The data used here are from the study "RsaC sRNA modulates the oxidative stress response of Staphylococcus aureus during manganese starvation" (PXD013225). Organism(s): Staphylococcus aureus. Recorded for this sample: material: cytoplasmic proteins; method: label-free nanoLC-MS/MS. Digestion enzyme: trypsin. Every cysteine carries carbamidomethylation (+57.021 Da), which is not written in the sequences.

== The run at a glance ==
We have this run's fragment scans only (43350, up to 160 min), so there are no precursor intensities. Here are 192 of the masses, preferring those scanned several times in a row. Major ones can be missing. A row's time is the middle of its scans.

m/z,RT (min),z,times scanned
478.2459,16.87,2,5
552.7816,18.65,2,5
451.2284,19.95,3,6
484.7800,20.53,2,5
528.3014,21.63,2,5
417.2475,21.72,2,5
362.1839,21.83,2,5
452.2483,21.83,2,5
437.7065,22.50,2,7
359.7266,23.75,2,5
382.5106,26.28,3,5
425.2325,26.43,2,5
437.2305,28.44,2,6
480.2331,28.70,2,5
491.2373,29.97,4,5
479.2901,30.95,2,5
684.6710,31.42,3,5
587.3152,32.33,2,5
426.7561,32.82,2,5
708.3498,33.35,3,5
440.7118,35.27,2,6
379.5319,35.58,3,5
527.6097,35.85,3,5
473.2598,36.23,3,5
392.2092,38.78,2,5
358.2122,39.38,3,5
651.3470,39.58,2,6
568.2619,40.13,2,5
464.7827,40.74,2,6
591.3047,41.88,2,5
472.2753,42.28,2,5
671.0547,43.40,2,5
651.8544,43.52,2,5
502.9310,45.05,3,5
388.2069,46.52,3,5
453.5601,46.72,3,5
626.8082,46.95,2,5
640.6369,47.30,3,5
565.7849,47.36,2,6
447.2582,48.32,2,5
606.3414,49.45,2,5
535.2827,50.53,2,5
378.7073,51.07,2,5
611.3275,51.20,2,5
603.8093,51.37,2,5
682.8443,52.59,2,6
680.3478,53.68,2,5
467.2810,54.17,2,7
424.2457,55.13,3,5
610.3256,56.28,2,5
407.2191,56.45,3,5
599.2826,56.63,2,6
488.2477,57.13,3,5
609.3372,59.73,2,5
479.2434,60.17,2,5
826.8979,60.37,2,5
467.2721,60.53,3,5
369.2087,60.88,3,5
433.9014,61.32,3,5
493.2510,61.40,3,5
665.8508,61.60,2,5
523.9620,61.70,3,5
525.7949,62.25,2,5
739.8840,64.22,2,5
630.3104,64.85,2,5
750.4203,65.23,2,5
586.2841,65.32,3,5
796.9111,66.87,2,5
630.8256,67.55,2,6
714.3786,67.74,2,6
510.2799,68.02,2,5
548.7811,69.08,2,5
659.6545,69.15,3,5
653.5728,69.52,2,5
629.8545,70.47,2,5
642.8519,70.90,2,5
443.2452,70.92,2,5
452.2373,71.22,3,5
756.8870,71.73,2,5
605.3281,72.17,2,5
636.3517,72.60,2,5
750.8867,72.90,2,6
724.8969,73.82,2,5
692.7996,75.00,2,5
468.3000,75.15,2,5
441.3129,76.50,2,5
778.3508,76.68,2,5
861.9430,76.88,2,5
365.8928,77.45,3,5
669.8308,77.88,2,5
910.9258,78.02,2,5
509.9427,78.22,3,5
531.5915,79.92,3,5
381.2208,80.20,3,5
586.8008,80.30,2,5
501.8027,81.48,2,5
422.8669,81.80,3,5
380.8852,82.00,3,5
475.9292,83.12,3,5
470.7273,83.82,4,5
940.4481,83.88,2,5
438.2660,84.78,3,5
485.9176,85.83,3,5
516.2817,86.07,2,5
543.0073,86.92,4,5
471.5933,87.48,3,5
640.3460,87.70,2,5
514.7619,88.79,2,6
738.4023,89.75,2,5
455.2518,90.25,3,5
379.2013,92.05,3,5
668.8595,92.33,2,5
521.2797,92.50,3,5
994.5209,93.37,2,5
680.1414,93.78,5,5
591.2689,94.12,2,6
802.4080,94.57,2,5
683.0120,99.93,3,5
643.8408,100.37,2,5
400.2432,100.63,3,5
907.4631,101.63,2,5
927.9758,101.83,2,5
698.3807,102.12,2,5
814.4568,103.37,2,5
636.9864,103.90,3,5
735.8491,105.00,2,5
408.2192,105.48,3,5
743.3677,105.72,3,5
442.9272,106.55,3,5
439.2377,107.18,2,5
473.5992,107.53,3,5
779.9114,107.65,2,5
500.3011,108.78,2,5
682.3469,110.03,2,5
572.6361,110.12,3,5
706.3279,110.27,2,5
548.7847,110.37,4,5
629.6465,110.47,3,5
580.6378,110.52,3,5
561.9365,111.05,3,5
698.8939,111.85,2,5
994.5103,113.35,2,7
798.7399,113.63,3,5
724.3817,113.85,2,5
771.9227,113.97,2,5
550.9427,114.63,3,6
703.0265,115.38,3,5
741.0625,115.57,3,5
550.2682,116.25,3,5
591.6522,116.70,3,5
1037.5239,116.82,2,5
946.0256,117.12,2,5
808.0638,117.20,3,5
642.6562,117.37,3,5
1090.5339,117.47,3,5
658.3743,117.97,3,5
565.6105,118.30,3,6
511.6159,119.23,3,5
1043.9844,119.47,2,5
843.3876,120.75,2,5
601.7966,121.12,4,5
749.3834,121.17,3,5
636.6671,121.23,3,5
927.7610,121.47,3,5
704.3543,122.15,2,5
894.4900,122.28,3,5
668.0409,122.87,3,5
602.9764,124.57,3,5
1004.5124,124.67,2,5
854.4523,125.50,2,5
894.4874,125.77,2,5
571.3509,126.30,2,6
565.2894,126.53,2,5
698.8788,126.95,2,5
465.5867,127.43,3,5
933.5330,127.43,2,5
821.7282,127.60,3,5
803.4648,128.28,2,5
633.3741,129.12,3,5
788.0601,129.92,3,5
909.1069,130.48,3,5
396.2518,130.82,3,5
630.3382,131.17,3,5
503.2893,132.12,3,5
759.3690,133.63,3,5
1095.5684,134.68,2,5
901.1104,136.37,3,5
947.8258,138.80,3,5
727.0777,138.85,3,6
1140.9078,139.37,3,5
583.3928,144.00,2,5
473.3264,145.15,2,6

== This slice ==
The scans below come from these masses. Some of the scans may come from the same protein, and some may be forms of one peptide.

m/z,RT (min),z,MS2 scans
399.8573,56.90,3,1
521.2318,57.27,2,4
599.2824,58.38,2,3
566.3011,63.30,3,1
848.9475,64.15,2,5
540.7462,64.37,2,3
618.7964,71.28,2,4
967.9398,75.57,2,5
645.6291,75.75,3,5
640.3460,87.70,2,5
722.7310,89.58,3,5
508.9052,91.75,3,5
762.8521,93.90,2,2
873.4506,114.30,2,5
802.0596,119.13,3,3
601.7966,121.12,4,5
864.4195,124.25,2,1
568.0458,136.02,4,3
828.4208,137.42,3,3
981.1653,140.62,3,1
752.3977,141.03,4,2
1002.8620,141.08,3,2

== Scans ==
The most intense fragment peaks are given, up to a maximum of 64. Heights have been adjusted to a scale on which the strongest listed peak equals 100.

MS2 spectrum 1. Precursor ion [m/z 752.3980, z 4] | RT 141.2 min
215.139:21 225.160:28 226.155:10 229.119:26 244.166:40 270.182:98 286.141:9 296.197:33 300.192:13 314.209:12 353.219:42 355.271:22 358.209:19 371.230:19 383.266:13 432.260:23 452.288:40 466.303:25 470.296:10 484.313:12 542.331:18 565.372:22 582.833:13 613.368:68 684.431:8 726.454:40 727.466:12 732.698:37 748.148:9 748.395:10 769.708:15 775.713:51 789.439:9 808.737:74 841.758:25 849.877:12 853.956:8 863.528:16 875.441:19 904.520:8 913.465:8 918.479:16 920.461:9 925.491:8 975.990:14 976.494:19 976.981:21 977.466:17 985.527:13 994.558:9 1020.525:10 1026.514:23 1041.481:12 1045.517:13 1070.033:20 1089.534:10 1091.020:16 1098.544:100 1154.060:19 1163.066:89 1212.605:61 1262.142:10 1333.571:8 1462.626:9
What it could be:
* IGVLTVVEGSTDEEAARDVAMHIAAINPK: 99%
From: Elongation factor Ts (tsf, P64054)
Fragment matches:
  244.17 y2
  358.21 y3
  542.33 y5
  613.37 y6
  726.45 y7
  432.26 y8^2
  994.56 y9
  582.83 y11^2
  789.44 y15^2
  853.96 y16^2
  918.48 y17^2
  975.99 y18^2
  1026.51 y19^2
  1070.03 y20^2
  1098.54 y21^2
  732.70 y21^3
  1163.07 y22^2
  775.71 y22^3
  1212.61 y23^2
  808.74 y23^3
  1262.14 y24^2
  841.76 y24^3
  875.44 y25^3
  270.18 b3
  383.27 b4
  484.31 b5
  226.16 y2-H2O
  1089.53 y21-H2O^2
  1154.06 y22-H2O^2
  466.30 b5-H2O
  565.37 b6-H2O
  355.27 a4
  748.15 parent-NH3^4
  215.14 internal LT
  229.12 internal VE
  286.14 internal VEG
  296.20 internal VLT-H2O
  300.19 internal TVV
  314.21 internal VLT
  371.23 internal GVLT
  748.40 parent-NH3^4+i
  976.49 y18^2+i

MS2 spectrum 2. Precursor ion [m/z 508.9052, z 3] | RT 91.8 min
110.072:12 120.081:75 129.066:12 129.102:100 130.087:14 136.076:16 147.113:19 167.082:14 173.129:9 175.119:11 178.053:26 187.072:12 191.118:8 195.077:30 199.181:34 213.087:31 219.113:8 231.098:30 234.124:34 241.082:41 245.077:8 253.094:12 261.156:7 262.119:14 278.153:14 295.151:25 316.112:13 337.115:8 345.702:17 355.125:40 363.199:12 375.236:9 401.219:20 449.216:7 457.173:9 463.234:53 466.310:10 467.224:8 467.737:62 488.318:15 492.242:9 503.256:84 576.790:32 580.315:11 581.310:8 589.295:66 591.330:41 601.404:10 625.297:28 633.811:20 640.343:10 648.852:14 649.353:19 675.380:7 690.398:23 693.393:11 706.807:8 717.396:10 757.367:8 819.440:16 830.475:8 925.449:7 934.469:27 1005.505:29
What it could be:
* EENFADEVKGQMK: 99%
From: Elongation factor Ts (tsf, P64054)
Fragment matches:
  147.11 y1
  278.15 y2
  463.23 y4
  591.33 y5
  690.40 y6
  345.70 y6^2
  819.44 y7
  934.47 y8
  467.74 y8^2
  1005.51 y9
  503.26 y9^2
  576.79 y10^2
  633.81 y11^2
  129.10 y1-H2O
  130.09 y1-NH3
  401.22 y7-H2O^2
  625.30 y11-NH3^2
  241.08 b2-H2O
  355.13 b3-H2O
  231.10 a2
  187.07 internal AD
  191.12 internal FA-CO
  219.11 internal FA
  234.12 internal NF-CO
  245.08 internal DE
  262.12 internal NF
  316.11 internal ADE
  120.08 imm. F
Probably co-isolated: LIDHTLLKPESTR (3+), giving y1 175.12, y3 363.20, y4 492.24, y5 589.30, b6 693.39, y7 830.48

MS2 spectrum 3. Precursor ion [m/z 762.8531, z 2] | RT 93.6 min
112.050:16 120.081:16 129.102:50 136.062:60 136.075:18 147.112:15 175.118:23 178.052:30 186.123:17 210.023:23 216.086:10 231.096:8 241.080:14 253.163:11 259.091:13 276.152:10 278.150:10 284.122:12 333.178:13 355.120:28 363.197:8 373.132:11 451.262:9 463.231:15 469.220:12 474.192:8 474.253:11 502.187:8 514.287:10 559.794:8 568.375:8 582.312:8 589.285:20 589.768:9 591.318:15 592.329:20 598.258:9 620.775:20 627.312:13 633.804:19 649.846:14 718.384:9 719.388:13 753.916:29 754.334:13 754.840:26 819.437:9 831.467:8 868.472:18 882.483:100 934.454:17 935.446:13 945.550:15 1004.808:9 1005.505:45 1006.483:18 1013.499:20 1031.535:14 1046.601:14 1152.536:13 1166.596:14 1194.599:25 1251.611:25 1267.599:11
The same neutral mass as scan 2, in a different charge state, but 2 min later. Shared peaks include that scan's y1, y2, y4, y5, y7, y8, y9 and y11^2.
What it could be:
* EENFADEVKGQMK: 99%
From: Elongation factor Ts (tsf, P64054)
Fragment matches:
  147.11 y1
  278.15 y2
  463.23 y4
  591.32 y5
  819.44 y7
  934.45 y8
  1005.51 y9
  633.80 y11^2
  259.09 b2
  373.13 b3
  129.10 y1-H2O
  241.08 b2-H2O
  355.12 b3-H2O
  502.19 b4-H2O
  231.10 a2
  754.33 parent-NH3^2
  120.08 imm. F

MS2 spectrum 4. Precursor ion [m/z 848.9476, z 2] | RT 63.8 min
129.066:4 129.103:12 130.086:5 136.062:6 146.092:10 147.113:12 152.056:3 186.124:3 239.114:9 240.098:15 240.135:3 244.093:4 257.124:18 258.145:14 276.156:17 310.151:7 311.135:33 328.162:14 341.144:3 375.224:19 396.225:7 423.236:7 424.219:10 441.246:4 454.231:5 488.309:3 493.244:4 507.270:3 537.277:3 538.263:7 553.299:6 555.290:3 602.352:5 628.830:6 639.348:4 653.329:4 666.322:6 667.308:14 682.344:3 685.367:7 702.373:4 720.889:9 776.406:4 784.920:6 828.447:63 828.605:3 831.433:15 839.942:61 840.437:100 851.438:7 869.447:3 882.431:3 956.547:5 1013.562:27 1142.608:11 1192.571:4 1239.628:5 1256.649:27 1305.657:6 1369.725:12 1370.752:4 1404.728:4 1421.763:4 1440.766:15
What it could be:
* QQALNEGKPENIVEK: 99%
From: Elongation factor Ts (tsf, P64054)
Fragment matches:
  147.11 y1
  276.16 y2
  375.22 y3
  488.31 y4
  602.35 y5
  828.45 y7
  956.55 y8
  1013.56 y9
  1142.61 y10
  1256.65 y11
  628.83 y11^2
  1369.73 y12
  685.37 y12^2
  1440.77 y13
  720.89 y13^2
  784.92 y14^2
  257.12 b2
  328.16 b3
  441.25 b4
  555.29 b5
  869.45 b8
  129.10 y1-H2O
  130.09 y1-NH3
  258.15 y2-H2O
  1239.63 y11-NH3
  776.41 y14-NH3^2
  239.11 b2-H2O
  240.10 b2-NH3
  310.15 b3-H2O
  311.14 b3-NH3
  423.24 b4-H2O
  424.22 b4-NH3
  537.28 b5-H2O
  538.26 b5-NH3
  666.32 b6-H2O
  667.31 b6-NH3
  851.44 b8-H2O
  1192.57 b11-NH3
  653.33 b12-NH3^2
  702.37 b13-H2O^2
  839.94 parent-H2O^2
  840.44 parent-NH3^2
  186.12 internal GK
  244.09 internal NE
  341.14 internal PEN
  454.23 internal PENI
  553.30 internal PENIV
  682.34 internal PENIVE

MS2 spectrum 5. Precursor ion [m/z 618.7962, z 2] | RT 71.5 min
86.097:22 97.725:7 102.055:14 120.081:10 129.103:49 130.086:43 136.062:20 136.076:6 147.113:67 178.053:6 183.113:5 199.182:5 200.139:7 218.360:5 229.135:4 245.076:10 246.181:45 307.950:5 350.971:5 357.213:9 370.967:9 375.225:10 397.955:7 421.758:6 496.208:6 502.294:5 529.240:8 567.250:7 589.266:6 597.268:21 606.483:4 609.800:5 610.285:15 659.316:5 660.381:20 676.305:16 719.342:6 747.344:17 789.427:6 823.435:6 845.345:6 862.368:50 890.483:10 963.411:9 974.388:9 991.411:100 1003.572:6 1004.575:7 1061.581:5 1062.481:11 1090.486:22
What it could be:
* REENFADEVK: 99%
From: Elongation factor Ts (tsf, P64054)
Fragment matches:
  147.11 y1
  246.18 y2
  375.23 y3
  529.24 b4
  676.31 b5
  747.34 b6
  862.37 b7
  991.41 b8
  496.21 b8^2
  1090.49 b9
  129.10 y1-H2O
  130.09 y1-NH3
  357.21 y3-H2O
  1062.48 y9-H2O
  845.35 b7-NH3
  974.39 b8-NH3
  719.34 a6
  963.41 a8
  610.29 parent-NH3^2
  245.08 internal DE
  102.06 imm. E
  120.08 imm. F

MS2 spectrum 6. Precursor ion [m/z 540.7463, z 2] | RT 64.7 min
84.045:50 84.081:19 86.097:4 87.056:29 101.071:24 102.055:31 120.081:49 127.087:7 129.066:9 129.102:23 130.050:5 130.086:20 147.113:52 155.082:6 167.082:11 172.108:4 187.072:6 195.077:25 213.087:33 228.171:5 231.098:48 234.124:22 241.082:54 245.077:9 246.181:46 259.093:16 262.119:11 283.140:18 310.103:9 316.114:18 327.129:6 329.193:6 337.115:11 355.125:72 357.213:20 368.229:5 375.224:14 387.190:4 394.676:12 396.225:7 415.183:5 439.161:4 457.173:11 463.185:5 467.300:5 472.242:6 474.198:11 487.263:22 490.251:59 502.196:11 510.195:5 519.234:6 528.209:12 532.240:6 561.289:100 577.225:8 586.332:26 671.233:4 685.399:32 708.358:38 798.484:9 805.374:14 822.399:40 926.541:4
Relative to scan 5, this peptide measures about 156.10 Da lighter. Recurring here: that scan's y1, y2 and y3.
What it could be:
* EENFADEVK: 99%
From: Elongation factor Ts (tsf, P64054)
Fragment matches:
  147.11 y1
  246.18 y2
  375.22 y3
  490.25 y4
  561.29 y5
  708.36 y6
  822.40 y7
  259.09 b2
  129.10 y1-H2O
  130.09 y1-NH3
  228.17 y2-H2O
  357.21 y3-H2O
  472.24 y4-H2O
  805.37 y7-NH3
  241.08 b2-H2O
  355.13 b3-H2O
  502.20 b4-H2O
  102.06 a1
  231.10 a2
  187.07 internal AD
  234.12 internal NF-CO
  245.08 internal DE
  262.12 internal NF
  316.11 internal ADE
  415.18 internal ADEV
  463.19 internal FADE
  84.05 imm. E-H2O
  84.08 imm. K-NH3
  87.06 imm. N
  120.08 imm. F

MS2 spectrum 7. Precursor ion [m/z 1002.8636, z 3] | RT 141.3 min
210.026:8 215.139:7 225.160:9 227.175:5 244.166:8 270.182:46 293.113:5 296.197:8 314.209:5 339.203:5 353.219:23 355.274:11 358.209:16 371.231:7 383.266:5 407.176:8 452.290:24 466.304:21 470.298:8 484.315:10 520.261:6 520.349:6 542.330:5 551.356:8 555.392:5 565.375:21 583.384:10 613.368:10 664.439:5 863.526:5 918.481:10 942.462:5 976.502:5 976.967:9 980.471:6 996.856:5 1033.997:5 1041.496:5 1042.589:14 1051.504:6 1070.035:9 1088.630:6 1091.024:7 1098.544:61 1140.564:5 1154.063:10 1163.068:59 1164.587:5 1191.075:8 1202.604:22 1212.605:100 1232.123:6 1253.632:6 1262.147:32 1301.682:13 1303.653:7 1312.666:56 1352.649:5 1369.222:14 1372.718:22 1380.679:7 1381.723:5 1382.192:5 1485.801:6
Same neutral mass as scan 1, in a different charge state and at about the same time. The peaks in common include scan 1's y5, y6, y17^2, y20^2, y21^2, y22^2, y23^2 and y24^2.
What it could be:
* IGVLTVVEGSTDEEAARDVAMHIAAINPK: 90%
From: Elongation factor Ts (tsf, P64054)
Fragment matches:
  244.17 y2
  358.21 y3
  542.33 y5
  613.37 y6
  863.53 y8
  918.48 y17^2
  1070.04 y20^2
  1098.54 y21^2
  1163.07 y22^2
  1212.61 y23^2
  1262.15 y24^2
  1312.67 y25^2
  270.18 b3
  383.27 b4
  484.32 b5
  583.38 b6
  1382.19 b27^2
  1154.06 y22-H2O^2
  1253.63 y24-NH3^2
  1303.65 y25-H2O^2
  466.30 b5-H2O
  565.38 b6-H2O
  664.44 b7-H2O
  355.27 a4
  555.39 a6
  996.86 parent-H2O^3
  215.14 internal LT
  296.20 internal VLT-H2O
  314.21 internal VLT
  371.23 internal GVLT

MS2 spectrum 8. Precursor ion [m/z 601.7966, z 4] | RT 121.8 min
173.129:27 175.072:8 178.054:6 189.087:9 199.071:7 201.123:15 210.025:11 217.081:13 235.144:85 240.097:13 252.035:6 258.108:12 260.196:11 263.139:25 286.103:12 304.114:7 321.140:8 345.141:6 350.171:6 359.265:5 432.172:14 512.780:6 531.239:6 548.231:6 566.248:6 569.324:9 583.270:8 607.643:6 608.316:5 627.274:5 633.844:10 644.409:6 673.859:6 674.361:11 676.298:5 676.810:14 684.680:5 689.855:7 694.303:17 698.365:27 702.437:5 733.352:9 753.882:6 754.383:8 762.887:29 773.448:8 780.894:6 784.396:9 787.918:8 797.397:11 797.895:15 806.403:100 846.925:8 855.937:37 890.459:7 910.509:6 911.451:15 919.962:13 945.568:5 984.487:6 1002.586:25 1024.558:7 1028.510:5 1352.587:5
What it could be:
* YVSSEQVSEEEINHEREVLK: 99%
From: Elongation factor Ts (tsf, P64054)
Fragment matches:
  260.20 y2
  359.27 y3
  644.41 y5
  773.45 y6
  910.51 y7
  1024.56 y8
  512.78 y8^2
  569.32 y9^2
  633.84 y10^2
  698.37 y11^2
  762.89 y12^2
  806.40 y13^2
  855.94 y14^2
  919.96 y15^2
  984.49 y16^2
  263.14 b2
  350.17 b3
  566.25 b5
  694.30 b6
  689.86 y11-NH3^2
  753.88 y12-H2O^2
  797.40 y13-H2O^2
  797.90 y13-NH3^2
  846.93 y14-H2O^2
  911.45 y15-NH3^2
  548.23 b5-H2O
  676.30 b6-H2O
  235.14 a2
  175.07 internal SS
  189.09 internal SE-CO
  199.07 internal SE-H2O
  217.08 internal SE
  240.10 internal EQ-H2O
  258.11 internal EQ
  286.10 internal SSE-H2O
  304.11 internal SSE
  345.14 internal SEQ
  432.17 internal SSEQ
  754.38 y12-H2O^2+i

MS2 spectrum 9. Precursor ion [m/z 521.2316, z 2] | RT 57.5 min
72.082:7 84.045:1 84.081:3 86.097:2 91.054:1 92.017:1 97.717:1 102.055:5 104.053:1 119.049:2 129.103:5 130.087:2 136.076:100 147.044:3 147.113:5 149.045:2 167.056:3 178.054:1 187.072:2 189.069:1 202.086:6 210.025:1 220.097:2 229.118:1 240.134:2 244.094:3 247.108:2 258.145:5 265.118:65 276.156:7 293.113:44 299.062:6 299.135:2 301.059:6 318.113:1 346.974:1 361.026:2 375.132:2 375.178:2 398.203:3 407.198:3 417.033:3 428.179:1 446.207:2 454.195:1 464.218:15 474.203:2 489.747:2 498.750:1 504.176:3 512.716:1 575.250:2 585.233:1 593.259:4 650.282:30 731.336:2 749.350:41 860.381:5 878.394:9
What it could be:
* YEVGEGMEK: 99%
From: Elongation factor Ts (tsf, P64054)
Fragment matches:
  147.11 y1
  276.16 y2
  407.20 y3
  464.22 y4
  593.26 y5
  650.28 y6
  749.35 y7
  375.18 y7^2
  878.39 y8
  293.11 b2
  129.10 y1-H2O
  130.09 y1-NH3
  258.15 y2-H2O
  446.21 y4-H2O
  575.25 y5-H2O
  731.34 y7-H2O
  860.38 y8-H2O
  265.12 a2
  512.72 parent-NH3^2
  187.07 internal GE
  189.07 internal GM
  229.12 internal EV
  244.09 internal GEG
  318.11 internal EGM
  375.13 internal GEGM
  72.08 imm. V
  84.05 imm. E-H2O
  84.08 imm. K-NH3
  102.06 imm. E
  104.05 imm. M
  136.08 imm. Y

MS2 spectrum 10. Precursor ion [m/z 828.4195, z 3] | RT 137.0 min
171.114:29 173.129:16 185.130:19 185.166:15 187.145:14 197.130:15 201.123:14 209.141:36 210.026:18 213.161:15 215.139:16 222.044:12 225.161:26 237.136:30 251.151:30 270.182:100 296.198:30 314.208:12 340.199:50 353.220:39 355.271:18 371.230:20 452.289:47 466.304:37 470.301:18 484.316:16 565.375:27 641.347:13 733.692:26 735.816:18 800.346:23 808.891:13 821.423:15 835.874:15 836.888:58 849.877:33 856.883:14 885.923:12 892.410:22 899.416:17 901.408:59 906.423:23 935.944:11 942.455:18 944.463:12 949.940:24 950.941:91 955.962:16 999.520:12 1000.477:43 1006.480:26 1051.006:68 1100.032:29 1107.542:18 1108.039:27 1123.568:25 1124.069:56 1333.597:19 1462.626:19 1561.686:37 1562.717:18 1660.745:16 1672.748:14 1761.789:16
Compared with scan 1, this peptide measures about 523.33 Da lighter. Shared peaks include scan 1's b3 and b5. Moved by the same mass, divided by the ion's charge: that scan's y21^2 to 836.89 (y16^2 here), y22^2 to 901.41 (y17^2 here), y23^2 to 950.94 (y18^2 here), y24^2 to 1000.48 (y19^2 here).
What it could be:
* IGVLTVVEGSTDEEAARDVAMHIA: 90%
From: Elongation factor Ts (tsf, P64054)
Fragment matches:
  340.20 y3
  641.35 y6
  836.89 y16^2
  901.41 y17^2
  950.94 y18^2
  1000.48 y19^2
  1051.01 y20^2
  1107.54 y21^2
  171.11 b2
  270.18 b3
  484.32 b5
  185.13 y2-H2O
  892.41 y17-H2O^2
  466.30 b5-H2O
  565.38 b6-H2O
  296.20 internal VLT-H2O
  314.21 internal VLT
  371.23 internal GVLT
  1108.04 y21^2+i

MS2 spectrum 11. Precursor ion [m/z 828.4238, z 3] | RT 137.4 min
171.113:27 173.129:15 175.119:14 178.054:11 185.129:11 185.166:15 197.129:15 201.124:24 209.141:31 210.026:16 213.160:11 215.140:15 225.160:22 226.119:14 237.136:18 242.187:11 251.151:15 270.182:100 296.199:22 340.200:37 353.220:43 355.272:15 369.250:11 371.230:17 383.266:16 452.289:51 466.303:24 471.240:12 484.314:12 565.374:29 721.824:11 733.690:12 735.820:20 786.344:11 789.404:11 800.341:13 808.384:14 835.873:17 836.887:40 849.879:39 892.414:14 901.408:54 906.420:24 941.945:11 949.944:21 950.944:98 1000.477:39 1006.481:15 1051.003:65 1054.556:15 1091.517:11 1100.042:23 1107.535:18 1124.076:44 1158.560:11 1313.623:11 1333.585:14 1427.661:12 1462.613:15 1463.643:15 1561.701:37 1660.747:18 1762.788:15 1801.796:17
Same precursor as scan 10 and at about the same time. The peaks in common include scan 10's b5, y3, y16^2, y17^2, y18^2, y19^2, y20^2 and y21^2.
What it could be:
* IGVLTVVEGSTDEEAARDVAMHIA: 99%
From: Elongation factor Ts (tsf, P64054)
Fragment matches:
  340.20 y3
  471.24 y4
  1054.56 y10
  1427.66 y13
  836.89 y16^2
  1801.80 y17
  901.41 y17^2
  950.94 y18^2
  1000.48 y19^2
  1051.00 y20^2
  1107.54 y21^2
  171.11 b2
  270.18 b3
  383.27 b4
  484.31 b5
  185.13 y2-H2O
  941.95 y18-H2O^2
  466.30 b5-H2O
  565.37 b6-H2O
  242.19 a3
  355.27 a4
  173.13 internal TV-CO
  185.17 internal VL-CO
  197.13 internal LT-H2O
  201.12 internal TV
  213.16 internal VL
  215.14 internal LT
  251.15 internal HI
  371.23 internal GVLT

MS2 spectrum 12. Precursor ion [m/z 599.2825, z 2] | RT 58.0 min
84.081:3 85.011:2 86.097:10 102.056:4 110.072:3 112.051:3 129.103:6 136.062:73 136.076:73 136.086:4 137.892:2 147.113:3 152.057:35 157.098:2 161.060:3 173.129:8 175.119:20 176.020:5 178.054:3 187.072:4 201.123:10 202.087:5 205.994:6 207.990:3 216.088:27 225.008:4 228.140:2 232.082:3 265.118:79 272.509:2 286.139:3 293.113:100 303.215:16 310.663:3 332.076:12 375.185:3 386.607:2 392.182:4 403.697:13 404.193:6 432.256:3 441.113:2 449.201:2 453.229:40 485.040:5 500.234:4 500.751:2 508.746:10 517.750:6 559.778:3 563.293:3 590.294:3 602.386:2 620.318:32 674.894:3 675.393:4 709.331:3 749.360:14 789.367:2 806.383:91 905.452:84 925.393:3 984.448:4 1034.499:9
Relative to scan 9, this peptide measures about 156.10 Da heavier. Shared peaks include scan 9's b2. Moved by the same mass: scan 9's y1 to 303.22 (y2 here), y2 to 432.26 (y3 here), y3 to 563.29 (y4 here), y4 to 620.32 (y5 here), y5 to 749.36 (y6 here).
What it could be:
* YEVGEGMEKR: 99%
From: Elongation factor Ts (tsf, P64054)
Fragment matches:
  175.12 y1
  303.22 y2
  432.26 y3
  563.29 y4
  620.32 y5
  310.66 y5^2
  749.36 y6
  375.19 y6^2
  806.38 y7
  403.70 y7^2
  905.45 y8
  453.23 y8^2
  1034.50 y9
  517.75 y9^2
  293.11 b2
  392.18 b3
  449.20 b4
  508.75 y9-H2O^2
  265.12 a2
  129.10 internal VG-CO
  157.10 internal VG
  187.07 internal GE
  286.14 internal EVG
  84.08 imm. K-NH3
  102.06 imm. E
  136.08 imm. Y

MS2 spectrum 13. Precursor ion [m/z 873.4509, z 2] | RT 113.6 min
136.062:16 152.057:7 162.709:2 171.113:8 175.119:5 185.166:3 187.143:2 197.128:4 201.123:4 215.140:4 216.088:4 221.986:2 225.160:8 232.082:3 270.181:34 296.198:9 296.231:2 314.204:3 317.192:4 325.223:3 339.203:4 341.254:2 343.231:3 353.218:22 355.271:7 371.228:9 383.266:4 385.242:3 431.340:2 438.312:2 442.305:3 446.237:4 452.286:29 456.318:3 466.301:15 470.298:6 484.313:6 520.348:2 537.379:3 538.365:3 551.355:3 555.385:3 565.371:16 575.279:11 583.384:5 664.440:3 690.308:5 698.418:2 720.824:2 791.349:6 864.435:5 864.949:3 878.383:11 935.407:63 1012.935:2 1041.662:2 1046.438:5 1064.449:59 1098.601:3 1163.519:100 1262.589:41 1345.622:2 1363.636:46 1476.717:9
Against scan 10, this peptide measures about 737.35 Da lighter. Shared peaks include that scan's b2, b3 and b5.
What it could be:
* IGVLTVVEGSTDEEAAR: 99%
From: Elongation factor Ts (tsf, P64054)
Fragment matches:
  175.12 y1
  317.19 y3
  446.24 y4
  575.28 y5
  690.31 y6
  791.35 y7
  878.38 y8
  935.41 y9
  1064.45 y10
  1163.52 y11
  1262.59 y12
  1363.64 y13
  1476.72 y14
  171.11 b2
  270.18 b3
  383.27 b4
  484.31 b5
  583.38 b6
  1046.44 y10-H2O
  1345.62 y13-H2O
  466.30 b5-H2O
  565.37 b6-H2O
  664.44 b7-H2O
  355.27 a4
  456.32 a5
  555.39 a6
  187.14 internal LT-CO
  197.13 internal LT-H2O
  201.12 internal TV
  215.14 internal LT
  371.23 internal GVLT

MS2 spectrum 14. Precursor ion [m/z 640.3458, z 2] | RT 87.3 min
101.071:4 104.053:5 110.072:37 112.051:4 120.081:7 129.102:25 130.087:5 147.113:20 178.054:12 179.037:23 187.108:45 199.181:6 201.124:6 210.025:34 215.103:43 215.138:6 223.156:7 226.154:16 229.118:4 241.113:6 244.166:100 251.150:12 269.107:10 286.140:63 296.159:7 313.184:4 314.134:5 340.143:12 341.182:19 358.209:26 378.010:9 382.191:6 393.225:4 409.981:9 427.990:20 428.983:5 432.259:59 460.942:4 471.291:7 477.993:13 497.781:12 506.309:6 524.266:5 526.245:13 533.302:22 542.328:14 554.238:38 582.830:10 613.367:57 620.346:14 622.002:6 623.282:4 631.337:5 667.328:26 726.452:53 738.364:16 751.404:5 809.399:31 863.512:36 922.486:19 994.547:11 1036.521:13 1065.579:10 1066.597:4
Compared with scan 1, the neutral mass is about 1726.89 Da lighter. The peaks in common include scan 1's y2, y3, y5, y6, y7, y8^2, y9 and y11^2.
What it could be:
* DVAMHIAAINPK: 99%
From: Elongation factor Ts (tsf, P64054)
Fragment matches:
  147.11 y1
  244.17 y2
  358.21 y3
  471.29 y4
  542.33 y5
  613.37 y6
  726.45 y7
  863.51 y8
  432.26 y8^2
  994.55 y9
  497.78 y9^2
  1065.58 y10
  533.30 y10^2
  582.83 y11^2
  215.10 b2
  286.14 b3
  554.24 b5
  667.33 b6
  738.36 b7
  809.40 b8
  922.49 b9
  1036.52 b10
  129.10 y1-H2O
  130.09 y1-NH3
  226.15 y2-H2O
  341.18 y3-NH3
  187.11 a2
  526.25 a5
  631.34 parent-H2O^2
  223.16 internal HI-CO
  241.11 internal MH-CO
  251.15 internal HI
  269.11 internal MH
  340.14 internal AMH
  382.19 internal MHI
  393.23 internal HIAA
  104.05 imm. M
  110.07 imm. H

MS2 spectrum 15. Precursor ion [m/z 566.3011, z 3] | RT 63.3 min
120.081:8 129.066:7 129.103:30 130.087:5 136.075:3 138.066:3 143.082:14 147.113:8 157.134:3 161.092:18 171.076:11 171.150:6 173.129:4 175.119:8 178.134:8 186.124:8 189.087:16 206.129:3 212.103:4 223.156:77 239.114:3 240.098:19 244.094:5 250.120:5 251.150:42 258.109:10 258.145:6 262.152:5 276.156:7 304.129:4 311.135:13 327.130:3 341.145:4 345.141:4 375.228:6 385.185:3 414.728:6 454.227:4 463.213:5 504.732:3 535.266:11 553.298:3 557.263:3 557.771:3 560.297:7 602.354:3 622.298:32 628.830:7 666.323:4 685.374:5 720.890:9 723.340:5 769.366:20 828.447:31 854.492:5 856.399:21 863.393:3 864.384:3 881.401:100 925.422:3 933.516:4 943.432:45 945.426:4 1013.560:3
Same neutral mass as scan 4, in a different charge state. Shared peaks include scan 4's y2, y3, y5, y7, y9, y11^2, y12^2 and y13^2.
What it could be:
* QQALNEGKPENIVEK: 99%
From: Elongation factor Ts (tsf, P64054)
Fragment matches:
  147.11 y1
  276.16 y2
  375.23 y3
  602.35 y5
  828.45 y7
  414.73 y7^2
  1013.56 y9
  628.83 y11^2
  685.37 y12^2
  720.89 y13^2
  129.10 y1-H2O
  130.09 y1-NH3
  258.15 y2-H2O
  239.11 b2-H2O
  240.10 b2-NH3
  311.14 b3-NH3
  666.32 b6-H2O
  723.34 b7-H2O
  560.30 parent-H2O^3
Probably co-isolated: STSSFSCLSR (2+), giving y1 175.12, b2 189.09, y2 262.15, y4 535.27, y5 622.30, y6 769.37, y7 856.40, y8 943.43

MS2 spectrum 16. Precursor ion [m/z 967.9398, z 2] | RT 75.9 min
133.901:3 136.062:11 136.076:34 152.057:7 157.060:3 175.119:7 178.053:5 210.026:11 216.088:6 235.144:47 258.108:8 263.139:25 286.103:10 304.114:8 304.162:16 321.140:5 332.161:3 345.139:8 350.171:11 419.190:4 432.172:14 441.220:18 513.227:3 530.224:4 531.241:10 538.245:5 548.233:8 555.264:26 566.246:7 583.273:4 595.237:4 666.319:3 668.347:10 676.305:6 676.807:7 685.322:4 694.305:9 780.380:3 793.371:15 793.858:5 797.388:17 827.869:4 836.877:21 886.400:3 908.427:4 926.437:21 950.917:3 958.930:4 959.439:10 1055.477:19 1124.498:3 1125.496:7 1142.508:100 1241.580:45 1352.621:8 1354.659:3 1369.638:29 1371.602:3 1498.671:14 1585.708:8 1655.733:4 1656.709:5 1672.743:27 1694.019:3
Against scan 8, this peptide measures about 469.29 Da lighter. Recurring here: that scan's b2, b3, b5 and b6. Shifted by that mass, divided by the ion's charge: scan 8's y5 to 175.12 (y1 here), y6 to 304.16 (y2 here), y7 to 441.22 (y3 here), y8 to 555.26 (y4 here), y15^2 to 685.32 (y11^2 here).
What it could be:
* YVSSEQVSEEEINHER: 99%
From: Elongation factor Ts (tsf, P64054)
Fragment matches:
  175.12 y1
  304.16 y2
  441.22 y3
  555.26 y4
  668.35 y5
  797.39 y6
  926.44 y7
  1055.48 y8
  1142.51 y9
  1241.58 y10
  1369.64 y11
  685.32 y11^2
  1498.67 y12
  1585.71 y13
  1672.74 y14
  836.88 y14^2
  886.40 y15^2
  263.14 b2
  350.17 b3
  566.25 b5
  694.31 b6
  793.37 b7
  908.43 y7-H2O
  1124.50 y9-H2O
  1352.62 y11-NH3
  676.81 y11-NH3^2
  827.87 y14-H2O^2
  332.16 b3-H2O
  419.19 b4-H2O
  548.23 b5-H2O
  235.14 a2
  958.93 parent-H2O^2
  258.11 internal EQ
  286.10 internal SSE-H2O
  304.11 internal SSE
  345.14 internal SEQ
  432.17 internal SSEQ
  136.08 imm. Y

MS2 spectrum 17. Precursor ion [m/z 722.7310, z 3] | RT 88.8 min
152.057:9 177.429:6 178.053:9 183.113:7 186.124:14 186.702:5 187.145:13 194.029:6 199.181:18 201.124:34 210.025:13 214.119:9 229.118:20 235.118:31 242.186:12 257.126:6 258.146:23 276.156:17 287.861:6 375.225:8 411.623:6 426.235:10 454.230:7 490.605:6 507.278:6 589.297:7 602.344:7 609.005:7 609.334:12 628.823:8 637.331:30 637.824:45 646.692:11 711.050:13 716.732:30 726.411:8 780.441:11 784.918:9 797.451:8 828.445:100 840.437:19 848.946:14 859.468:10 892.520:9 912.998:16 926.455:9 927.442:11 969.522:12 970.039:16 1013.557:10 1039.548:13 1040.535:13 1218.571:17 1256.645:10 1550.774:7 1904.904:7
Relative to scan 15, this peptide measures about 469.29 Da heavier. Recurring here: that scan's y2, y3, y5, y7, y9 and y11^2.
What it could be:
* EVLKQQALNEGKPENIVEK: 99%
From: Elongation factor Ts (tsf, P64054)
Fragment matches:
  276.16 y2
  375.23 y3
  602.34 y5
  828.45 y7
  1013.56 y9
  507.28 y9^2
  1256.65 y11
  628.82 y11^2
  784.92 y14^2
  848.95 y15^2
  913.00 y16^2
  969.52 y17^2
  646.69 y17^3
  229.12 b2
  726.41 b6
  797.45 b7
  258.15 y2-H2O
  840.44 y15-NH3^2
  892.52 b8-H2O
  201.12 a2
  716.73 parent-H2O^3
  186.12 internal GK
  242.19 internal LK
  257.13 internal QQ
  454.23 internal PENI

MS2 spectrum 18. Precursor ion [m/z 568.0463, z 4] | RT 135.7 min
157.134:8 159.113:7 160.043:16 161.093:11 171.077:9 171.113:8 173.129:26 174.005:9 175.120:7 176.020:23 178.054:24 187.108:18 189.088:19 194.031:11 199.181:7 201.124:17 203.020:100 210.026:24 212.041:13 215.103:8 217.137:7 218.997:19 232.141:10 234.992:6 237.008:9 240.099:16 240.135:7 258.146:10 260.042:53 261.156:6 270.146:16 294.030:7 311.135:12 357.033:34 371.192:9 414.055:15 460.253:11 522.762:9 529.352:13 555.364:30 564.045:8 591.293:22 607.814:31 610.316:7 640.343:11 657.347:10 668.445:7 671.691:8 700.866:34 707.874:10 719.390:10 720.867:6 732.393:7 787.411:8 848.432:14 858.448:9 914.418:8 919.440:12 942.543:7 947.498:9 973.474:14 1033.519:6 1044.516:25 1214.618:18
Compared with scan 15, the neutral mass is about 572.27 Da heavier. Shifted by that mass, divided by the ion's charge: scan 15's y1 to 719.39 (y6 here), y2 to 848.43 (y7 here), y3 to 947.50 (y8 here), y7^2 to 700.87 (y12^2 here).
What it could be:
* QQALNEGKPENIVEKMVEGR: 99%
From: Elongation factor Ts (tsf, P64054)
Fragment matches:
  175.12 y1
  232.14 y2
  460.25 y4
  591.29 y5
  719.39 y6
  848.43 y7
  947.50 y8
  700.87 y12^2
  610.32 y16^3
  671.69 y18^3
  240.10 b2-NH3
  311.14 b3-NH3
Probably co-isolated: STVTVGLADAFHELNK (3+), giving b2 189.09, y2 261.16, y5 640.34, y6 787.41, y7 858.45, y8 973.47, y9 1044.52, y11 1214.62

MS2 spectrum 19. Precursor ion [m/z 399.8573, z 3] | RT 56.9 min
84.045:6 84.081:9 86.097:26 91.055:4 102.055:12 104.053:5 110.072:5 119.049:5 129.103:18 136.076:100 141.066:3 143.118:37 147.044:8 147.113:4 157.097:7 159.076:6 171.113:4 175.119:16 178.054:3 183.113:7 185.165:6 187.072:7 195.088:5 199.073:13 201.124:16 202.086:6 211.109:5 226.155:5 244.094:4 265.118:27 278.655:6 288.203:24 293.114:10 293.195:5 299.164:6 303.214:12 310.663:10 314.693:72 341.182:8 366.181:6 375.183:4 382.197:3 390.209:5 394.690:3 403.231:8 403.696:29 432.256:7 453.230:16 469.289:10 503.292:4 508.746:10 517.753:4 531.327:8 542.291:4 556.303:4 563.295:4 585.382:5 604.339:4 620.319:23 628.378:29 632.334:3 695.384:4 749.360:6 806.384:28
The same neutral mass as scan 12, at another charge. Shared peaks include that scan's y5, y5^2, y6, y6^2, y7, y7^2, y8^2 and y9^2.
What it could be:
* YEVGEGMEKR: 99%
From: Elongation factor Ts (tsf, P64054)
Fragment matches:
  175.12 y1
  303.21 y2
  432.26 y3
  563.30 y4
  620.32 y5
  310.66 y5^2
  749.36 y6
  375.18 y6^2
  806.38 y7
  403.70 y7^2
  453.23 y8^2
  517.75 y9^2
  293.11 b2
  366.18 y6-H2O^2
  394.69 y7-H2O^2
  508.75 y9-H2O^2
  265.12 a2
  129.10 internal VG-CO
  157.10 internal VG
  159.08 internal GE-CO
  187.07 internal GE
  244.09 internal GEG
  84.05 imm. E-H2O
  84.08 imm. K-NH3
  102.06 imm. E
  104.05 imm. M
  136.08 imm. Y

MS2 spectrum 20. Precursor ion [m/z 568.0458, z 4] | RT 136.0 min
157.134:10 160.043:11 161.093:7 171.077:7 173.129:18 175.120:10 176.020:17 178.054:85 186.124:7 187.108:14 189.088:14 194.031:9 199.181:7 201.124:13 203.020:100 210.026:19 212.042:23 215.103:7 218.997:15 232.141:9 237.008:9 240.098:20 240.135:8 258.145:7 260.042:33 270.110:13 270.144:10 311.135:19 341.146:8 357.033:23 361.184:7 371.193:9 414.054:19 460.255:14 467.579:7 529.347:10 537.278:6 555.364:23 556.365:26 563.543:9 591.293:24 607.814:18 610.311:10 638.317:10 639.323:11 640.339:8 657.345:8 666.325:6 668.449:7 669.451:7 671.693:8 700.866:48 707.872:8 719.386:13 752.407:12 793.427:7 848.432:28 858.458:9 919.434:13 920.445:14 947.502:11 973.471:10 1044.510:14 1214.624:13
Same precursor as scan 18 and at about the same time. The peaks in common include scan 18's y4, y5, y6, y7, y8, y12^2, y16^3 and y18^3.
What it could be:
* QQALNEGKPENIVEKMVEGR: 99%
From: Elongation factor Ts (tsf, P64054)
Fragment matches:
  175.12 y1
  232.14 y2
  361.18 y3
  460.26 y4
  591.29 y5
  719.39 y6
  848.43 y7
  947.50 y8
  700.87 y12^2
  467.58 y12^3
  793.43 y14^2
  610.31 y16^3
  671.69 y18^3
  240.10 b2-NH3
  311.14 b3-NH3
  537.28 b5-H2O
  666.33 b6-H2O
  563.54 parent-H2O^4
  341.15 internal PEN

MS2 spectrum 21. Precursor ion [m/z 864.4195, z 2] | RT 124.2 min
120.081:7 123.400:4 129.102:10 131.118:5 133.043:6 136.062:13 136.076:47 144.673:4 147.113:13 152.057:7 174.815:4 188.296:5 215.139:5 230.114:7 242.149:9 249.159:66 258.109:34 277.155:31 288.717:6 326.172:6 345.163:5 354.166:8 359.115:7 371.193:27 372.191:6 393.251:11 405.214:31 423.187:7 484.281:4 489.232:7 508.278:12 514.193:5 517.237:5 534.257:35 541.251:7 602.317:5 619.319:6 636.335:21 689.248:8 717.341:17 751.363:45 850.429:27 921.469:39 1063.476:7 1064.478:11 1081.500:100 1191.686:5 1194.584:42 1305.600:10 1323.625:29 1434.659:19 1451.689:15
What it could be:
* YLQEICAVDQDFVK: 99%
From: Elongation factor Ts (tsf, P64054)
Fragment matches:
  147.11 y1
  393.25 y3
  508.28 y4
  636.34 y5
  751.36 y6
  850.43 y7
  921.47 y8
  1081.50 y9
  541.25 y9^2
  1194.58 y10
  1323.63 y11
  1451.69 y12
  277.16 b2
  405.21 b3
  534.26 b4
  129.10 y1-H2O
  1064.48 y9-NH3
  1434.66 y12-NH3
  717.34 y12-H2O^2
  249.16 a2
  230.11 internal QE-CO
  242.15 internal LQ
  258.11 internal QE
  371.19 internal LQE
  484.28 internal LQEI
  120.08 imm. F
  133.04 imm. C(cam)
  136.08 imm. Y

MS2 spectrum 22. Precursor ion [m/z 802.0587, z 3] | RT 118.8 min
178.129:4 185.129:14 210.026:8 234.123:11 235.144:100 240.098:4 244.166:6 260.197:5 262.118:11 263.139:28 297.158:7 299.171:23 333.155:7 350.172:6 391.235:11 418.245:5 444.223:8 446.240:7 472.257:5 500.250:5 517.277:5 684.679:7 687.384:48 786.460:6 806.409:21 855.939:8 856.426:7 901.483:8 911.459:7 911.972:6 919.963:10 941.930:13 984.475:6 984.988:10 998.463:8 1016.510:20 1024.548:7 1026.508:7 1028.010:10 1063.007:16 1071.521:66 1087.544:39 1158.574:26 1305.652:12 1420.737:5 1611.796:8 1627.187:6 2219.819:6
Same neutral mass as scan 8, at another charge, but 3 min earlier. Recurring here: that scan's b2, b3, y2, y8, y13^2, y14^2, y15^2 and y16^2.
What it could be:
* YVSSEQVSEEEINHEREVLK: 90%
From: Elongation factor Ts (tsf, P64054)
Fragment matches:
  260.20 y2
  1024.55 y8
  1611.80 y13
  806.41 y13^2
  855.94 y14^2
  919.96 y15^2
  984.48 y16^2
  1028.01 y17^2
  1071.52 y18^2
  263.14 b2
  350.17 b3
  911.46 y15-NH3^2
  1063.01 y18-NH3^2
  235.14 a2

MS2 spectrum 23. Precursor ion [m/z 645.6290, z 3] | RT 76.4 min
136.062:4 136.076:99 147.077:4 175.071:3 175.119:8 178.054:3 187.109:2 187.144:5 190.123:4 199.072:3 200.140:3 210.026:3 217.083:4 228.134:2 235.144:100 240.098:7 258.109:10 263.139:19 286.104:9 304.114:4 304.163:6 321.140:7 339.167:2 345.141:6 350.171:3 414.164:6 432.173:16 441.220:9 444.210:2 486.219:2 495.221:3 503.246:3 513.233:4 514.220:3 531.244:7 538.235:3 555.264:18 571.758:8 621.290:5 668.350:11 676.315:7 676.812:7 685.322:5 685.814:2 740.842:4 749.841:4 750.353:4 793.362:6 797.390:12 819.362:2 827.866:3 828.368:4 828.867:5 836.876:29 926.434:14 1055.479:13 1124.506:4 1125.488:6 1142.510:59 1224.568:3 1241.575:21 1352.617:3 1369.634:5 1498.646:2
The same neutral mass as scan 16, at another charge. The peaks in common include that scan's y6, y7, y8, y9, y10, y11, y11^2 and y14^2.
What it could be:
* YVSSEQVSEEEINHER: 99%
From: Elongation factor Ts (tsf, P64054)
Fragment matches:
  175.12 y1
  304.16 y2
  441.22 y3
  555.26 y4
  668.35 y5
  797.39 y6
  926.43 y7
  1055.48 y8
  1142.51 y9
  571.76 y9^2
  1241.58 y10
  621.29 y10^2
  1369.63 y11
  685.32 y11^2
  749.84 y12^2
  836.88 y14^2
  263.14 b2
  350.17 b3
  538.24 y4-NH3
  1124.51 y9-H2O
  1125.49 y9-NH3
  1352.62 y11-NH3
  676.32 y11-H2O^2
  676.81 y11-NH3^2
  740.84 y12-H2O^2
  827.87 y14-H2O^2
  828.37 y14-NH3^2
  235.14 a2
  147.08 internal SS-CO
  175.07 internal SS
  187.11 internal VS
  199.07 internal SE-H2O
  200.14 internal QV-CO
  217.08 internal SE
  228.13 internal QV
  240.10 internal EQ-H2O
  258.11 internal EQ
  286.10 internal SSE-H2O
  304.11 internal SSE
  345.14 internal SEQ
  432.17 internal SSEQ
  444.21 internal SEQV
  486.22 internal EEIN
  136.08 imm. Y
  828.87 y14-NH3^2+i

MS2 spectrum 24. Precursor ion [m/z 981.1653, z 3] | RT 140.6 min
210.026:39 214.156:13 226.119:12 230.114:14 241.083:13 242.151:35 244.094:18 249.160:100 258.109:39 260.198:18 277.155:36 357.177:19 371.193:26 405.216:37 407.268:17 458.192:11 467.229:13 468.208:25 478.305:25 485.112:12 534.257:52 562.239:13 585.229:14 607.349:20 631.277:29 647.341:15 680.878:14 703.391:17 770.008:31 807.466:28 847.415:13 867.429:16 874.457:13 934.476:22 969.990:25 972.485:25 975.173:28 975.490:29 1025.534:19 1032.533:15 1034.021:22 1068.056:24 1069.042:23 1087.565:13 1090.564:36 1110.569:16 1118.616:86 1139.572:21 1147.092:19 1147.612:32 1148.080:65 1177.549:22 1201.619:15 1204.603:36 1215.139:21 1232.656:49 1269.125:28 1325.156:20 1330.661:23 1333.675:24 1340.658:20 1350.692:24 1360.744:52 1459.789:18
Relative to scan 21, the neutral mass is about 1213.65 Da heavier. Recurring here: that scan's b2, b3 and b4. Shifted by that mass, divided by the ion's charge: that scan's y1 to 1360.74 (y12 here), y9^2 to 1148.08 (y20^2 here).
What it could be:
* YLQEICAVDQDFVKNPDVTVEAFLK: 99%
From: Elongation factor Ts (tsf, P64054)
Fragment matches:
  260.20 y2
  407.27 y3
  478.31 y4
  607.35 y5
  807.47 y7
  1118.62 y10
  1232.66 y11
  1360.74 y12
  680.88 y12^2
  1459.79 y13
  1032.53 y18^2
  1068.06 y19^2
  1148.08 y20^2
  1204.60 y21^2
  1269.13 y22^2
  277.16 b2
  405.22 b3
  534.26 b4
  647.34 b5
  1139.57 y20-NH3^2
  249.16 a2
  975.17 parent-H2O^3
  975.49 parent-NH3^3
  214.16 internal LQ-CO
  230.11 internal QE-CO
  242.15 internal LQ
  244.09 internal DQ
  258.11 internal QE
  371.19 internal LQE
  458.19 internal VDQD

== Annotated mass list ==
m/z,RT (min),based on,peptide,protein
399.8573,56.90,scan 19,YEVGEGMEKR,tsf
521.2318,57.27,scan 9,YEVGEGMEK,tsf
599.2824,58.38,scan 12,YEVGEGMEKR,tsf
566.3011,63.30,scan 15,QQALNEGKPENIVEK,tsf
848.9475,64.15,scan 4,QQALNEGKPENIVEK,tsf
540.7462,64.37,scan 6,EENFADEVK,tsf
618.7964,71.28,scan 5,REENFADEVK,tsf
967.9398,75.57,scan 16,YVSSEQVSEEEINHER,tsf
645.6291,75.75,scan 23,YVSSEQVSEEEINHER,tsf
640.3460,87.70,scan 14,DVAMHIAAINPK,tsf
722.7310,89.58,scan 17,EVLKQQALNEGKPENIVEK,tsf
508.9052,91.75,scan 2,EENFADEVKGQMK,tsf
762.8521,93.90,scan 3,EENFADEVKGQMK,tsf
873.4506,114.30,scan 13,IGVLTVVEGSTDEEAAR,tsf
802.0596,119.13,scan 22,YVSSEQVSEEEINHEREVLK,tsf
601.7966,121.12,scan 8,YVSSEQVSEEEINHEREVLK,tsf
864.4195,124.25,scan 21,YLQEICAVDQDFVK,tsf
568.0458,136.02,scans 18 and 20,QQALNEGKPENIVEKMVEGR,tsf
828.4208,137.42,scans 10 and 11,IGVLTVVEGSTDEEAARDVAMHIA,tsf
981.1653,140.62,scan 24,YLQEICAVDQDFVKNPDVTVEAFLK,tsf
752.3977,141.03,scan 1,IGVLTVVEGSTDEEAARDVAMHIAAINPK,tsf
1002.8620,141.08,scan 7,IGVLTVVEGSTDEEAARDVAMHIAAINPK,tsf

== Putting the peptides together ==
- Scans 1, 2, 3, 4, 5, 6, 7, 8, 9, 10, 11, 12, 13, 14, 15, 16, 17, 18, 19, 20, 21, 22, 23 and 24: 16 peptides of Elongation factor Ts (tsf, P64054). These scans cover residues 163-231, 235-259 and 271-293 of its 293 residues.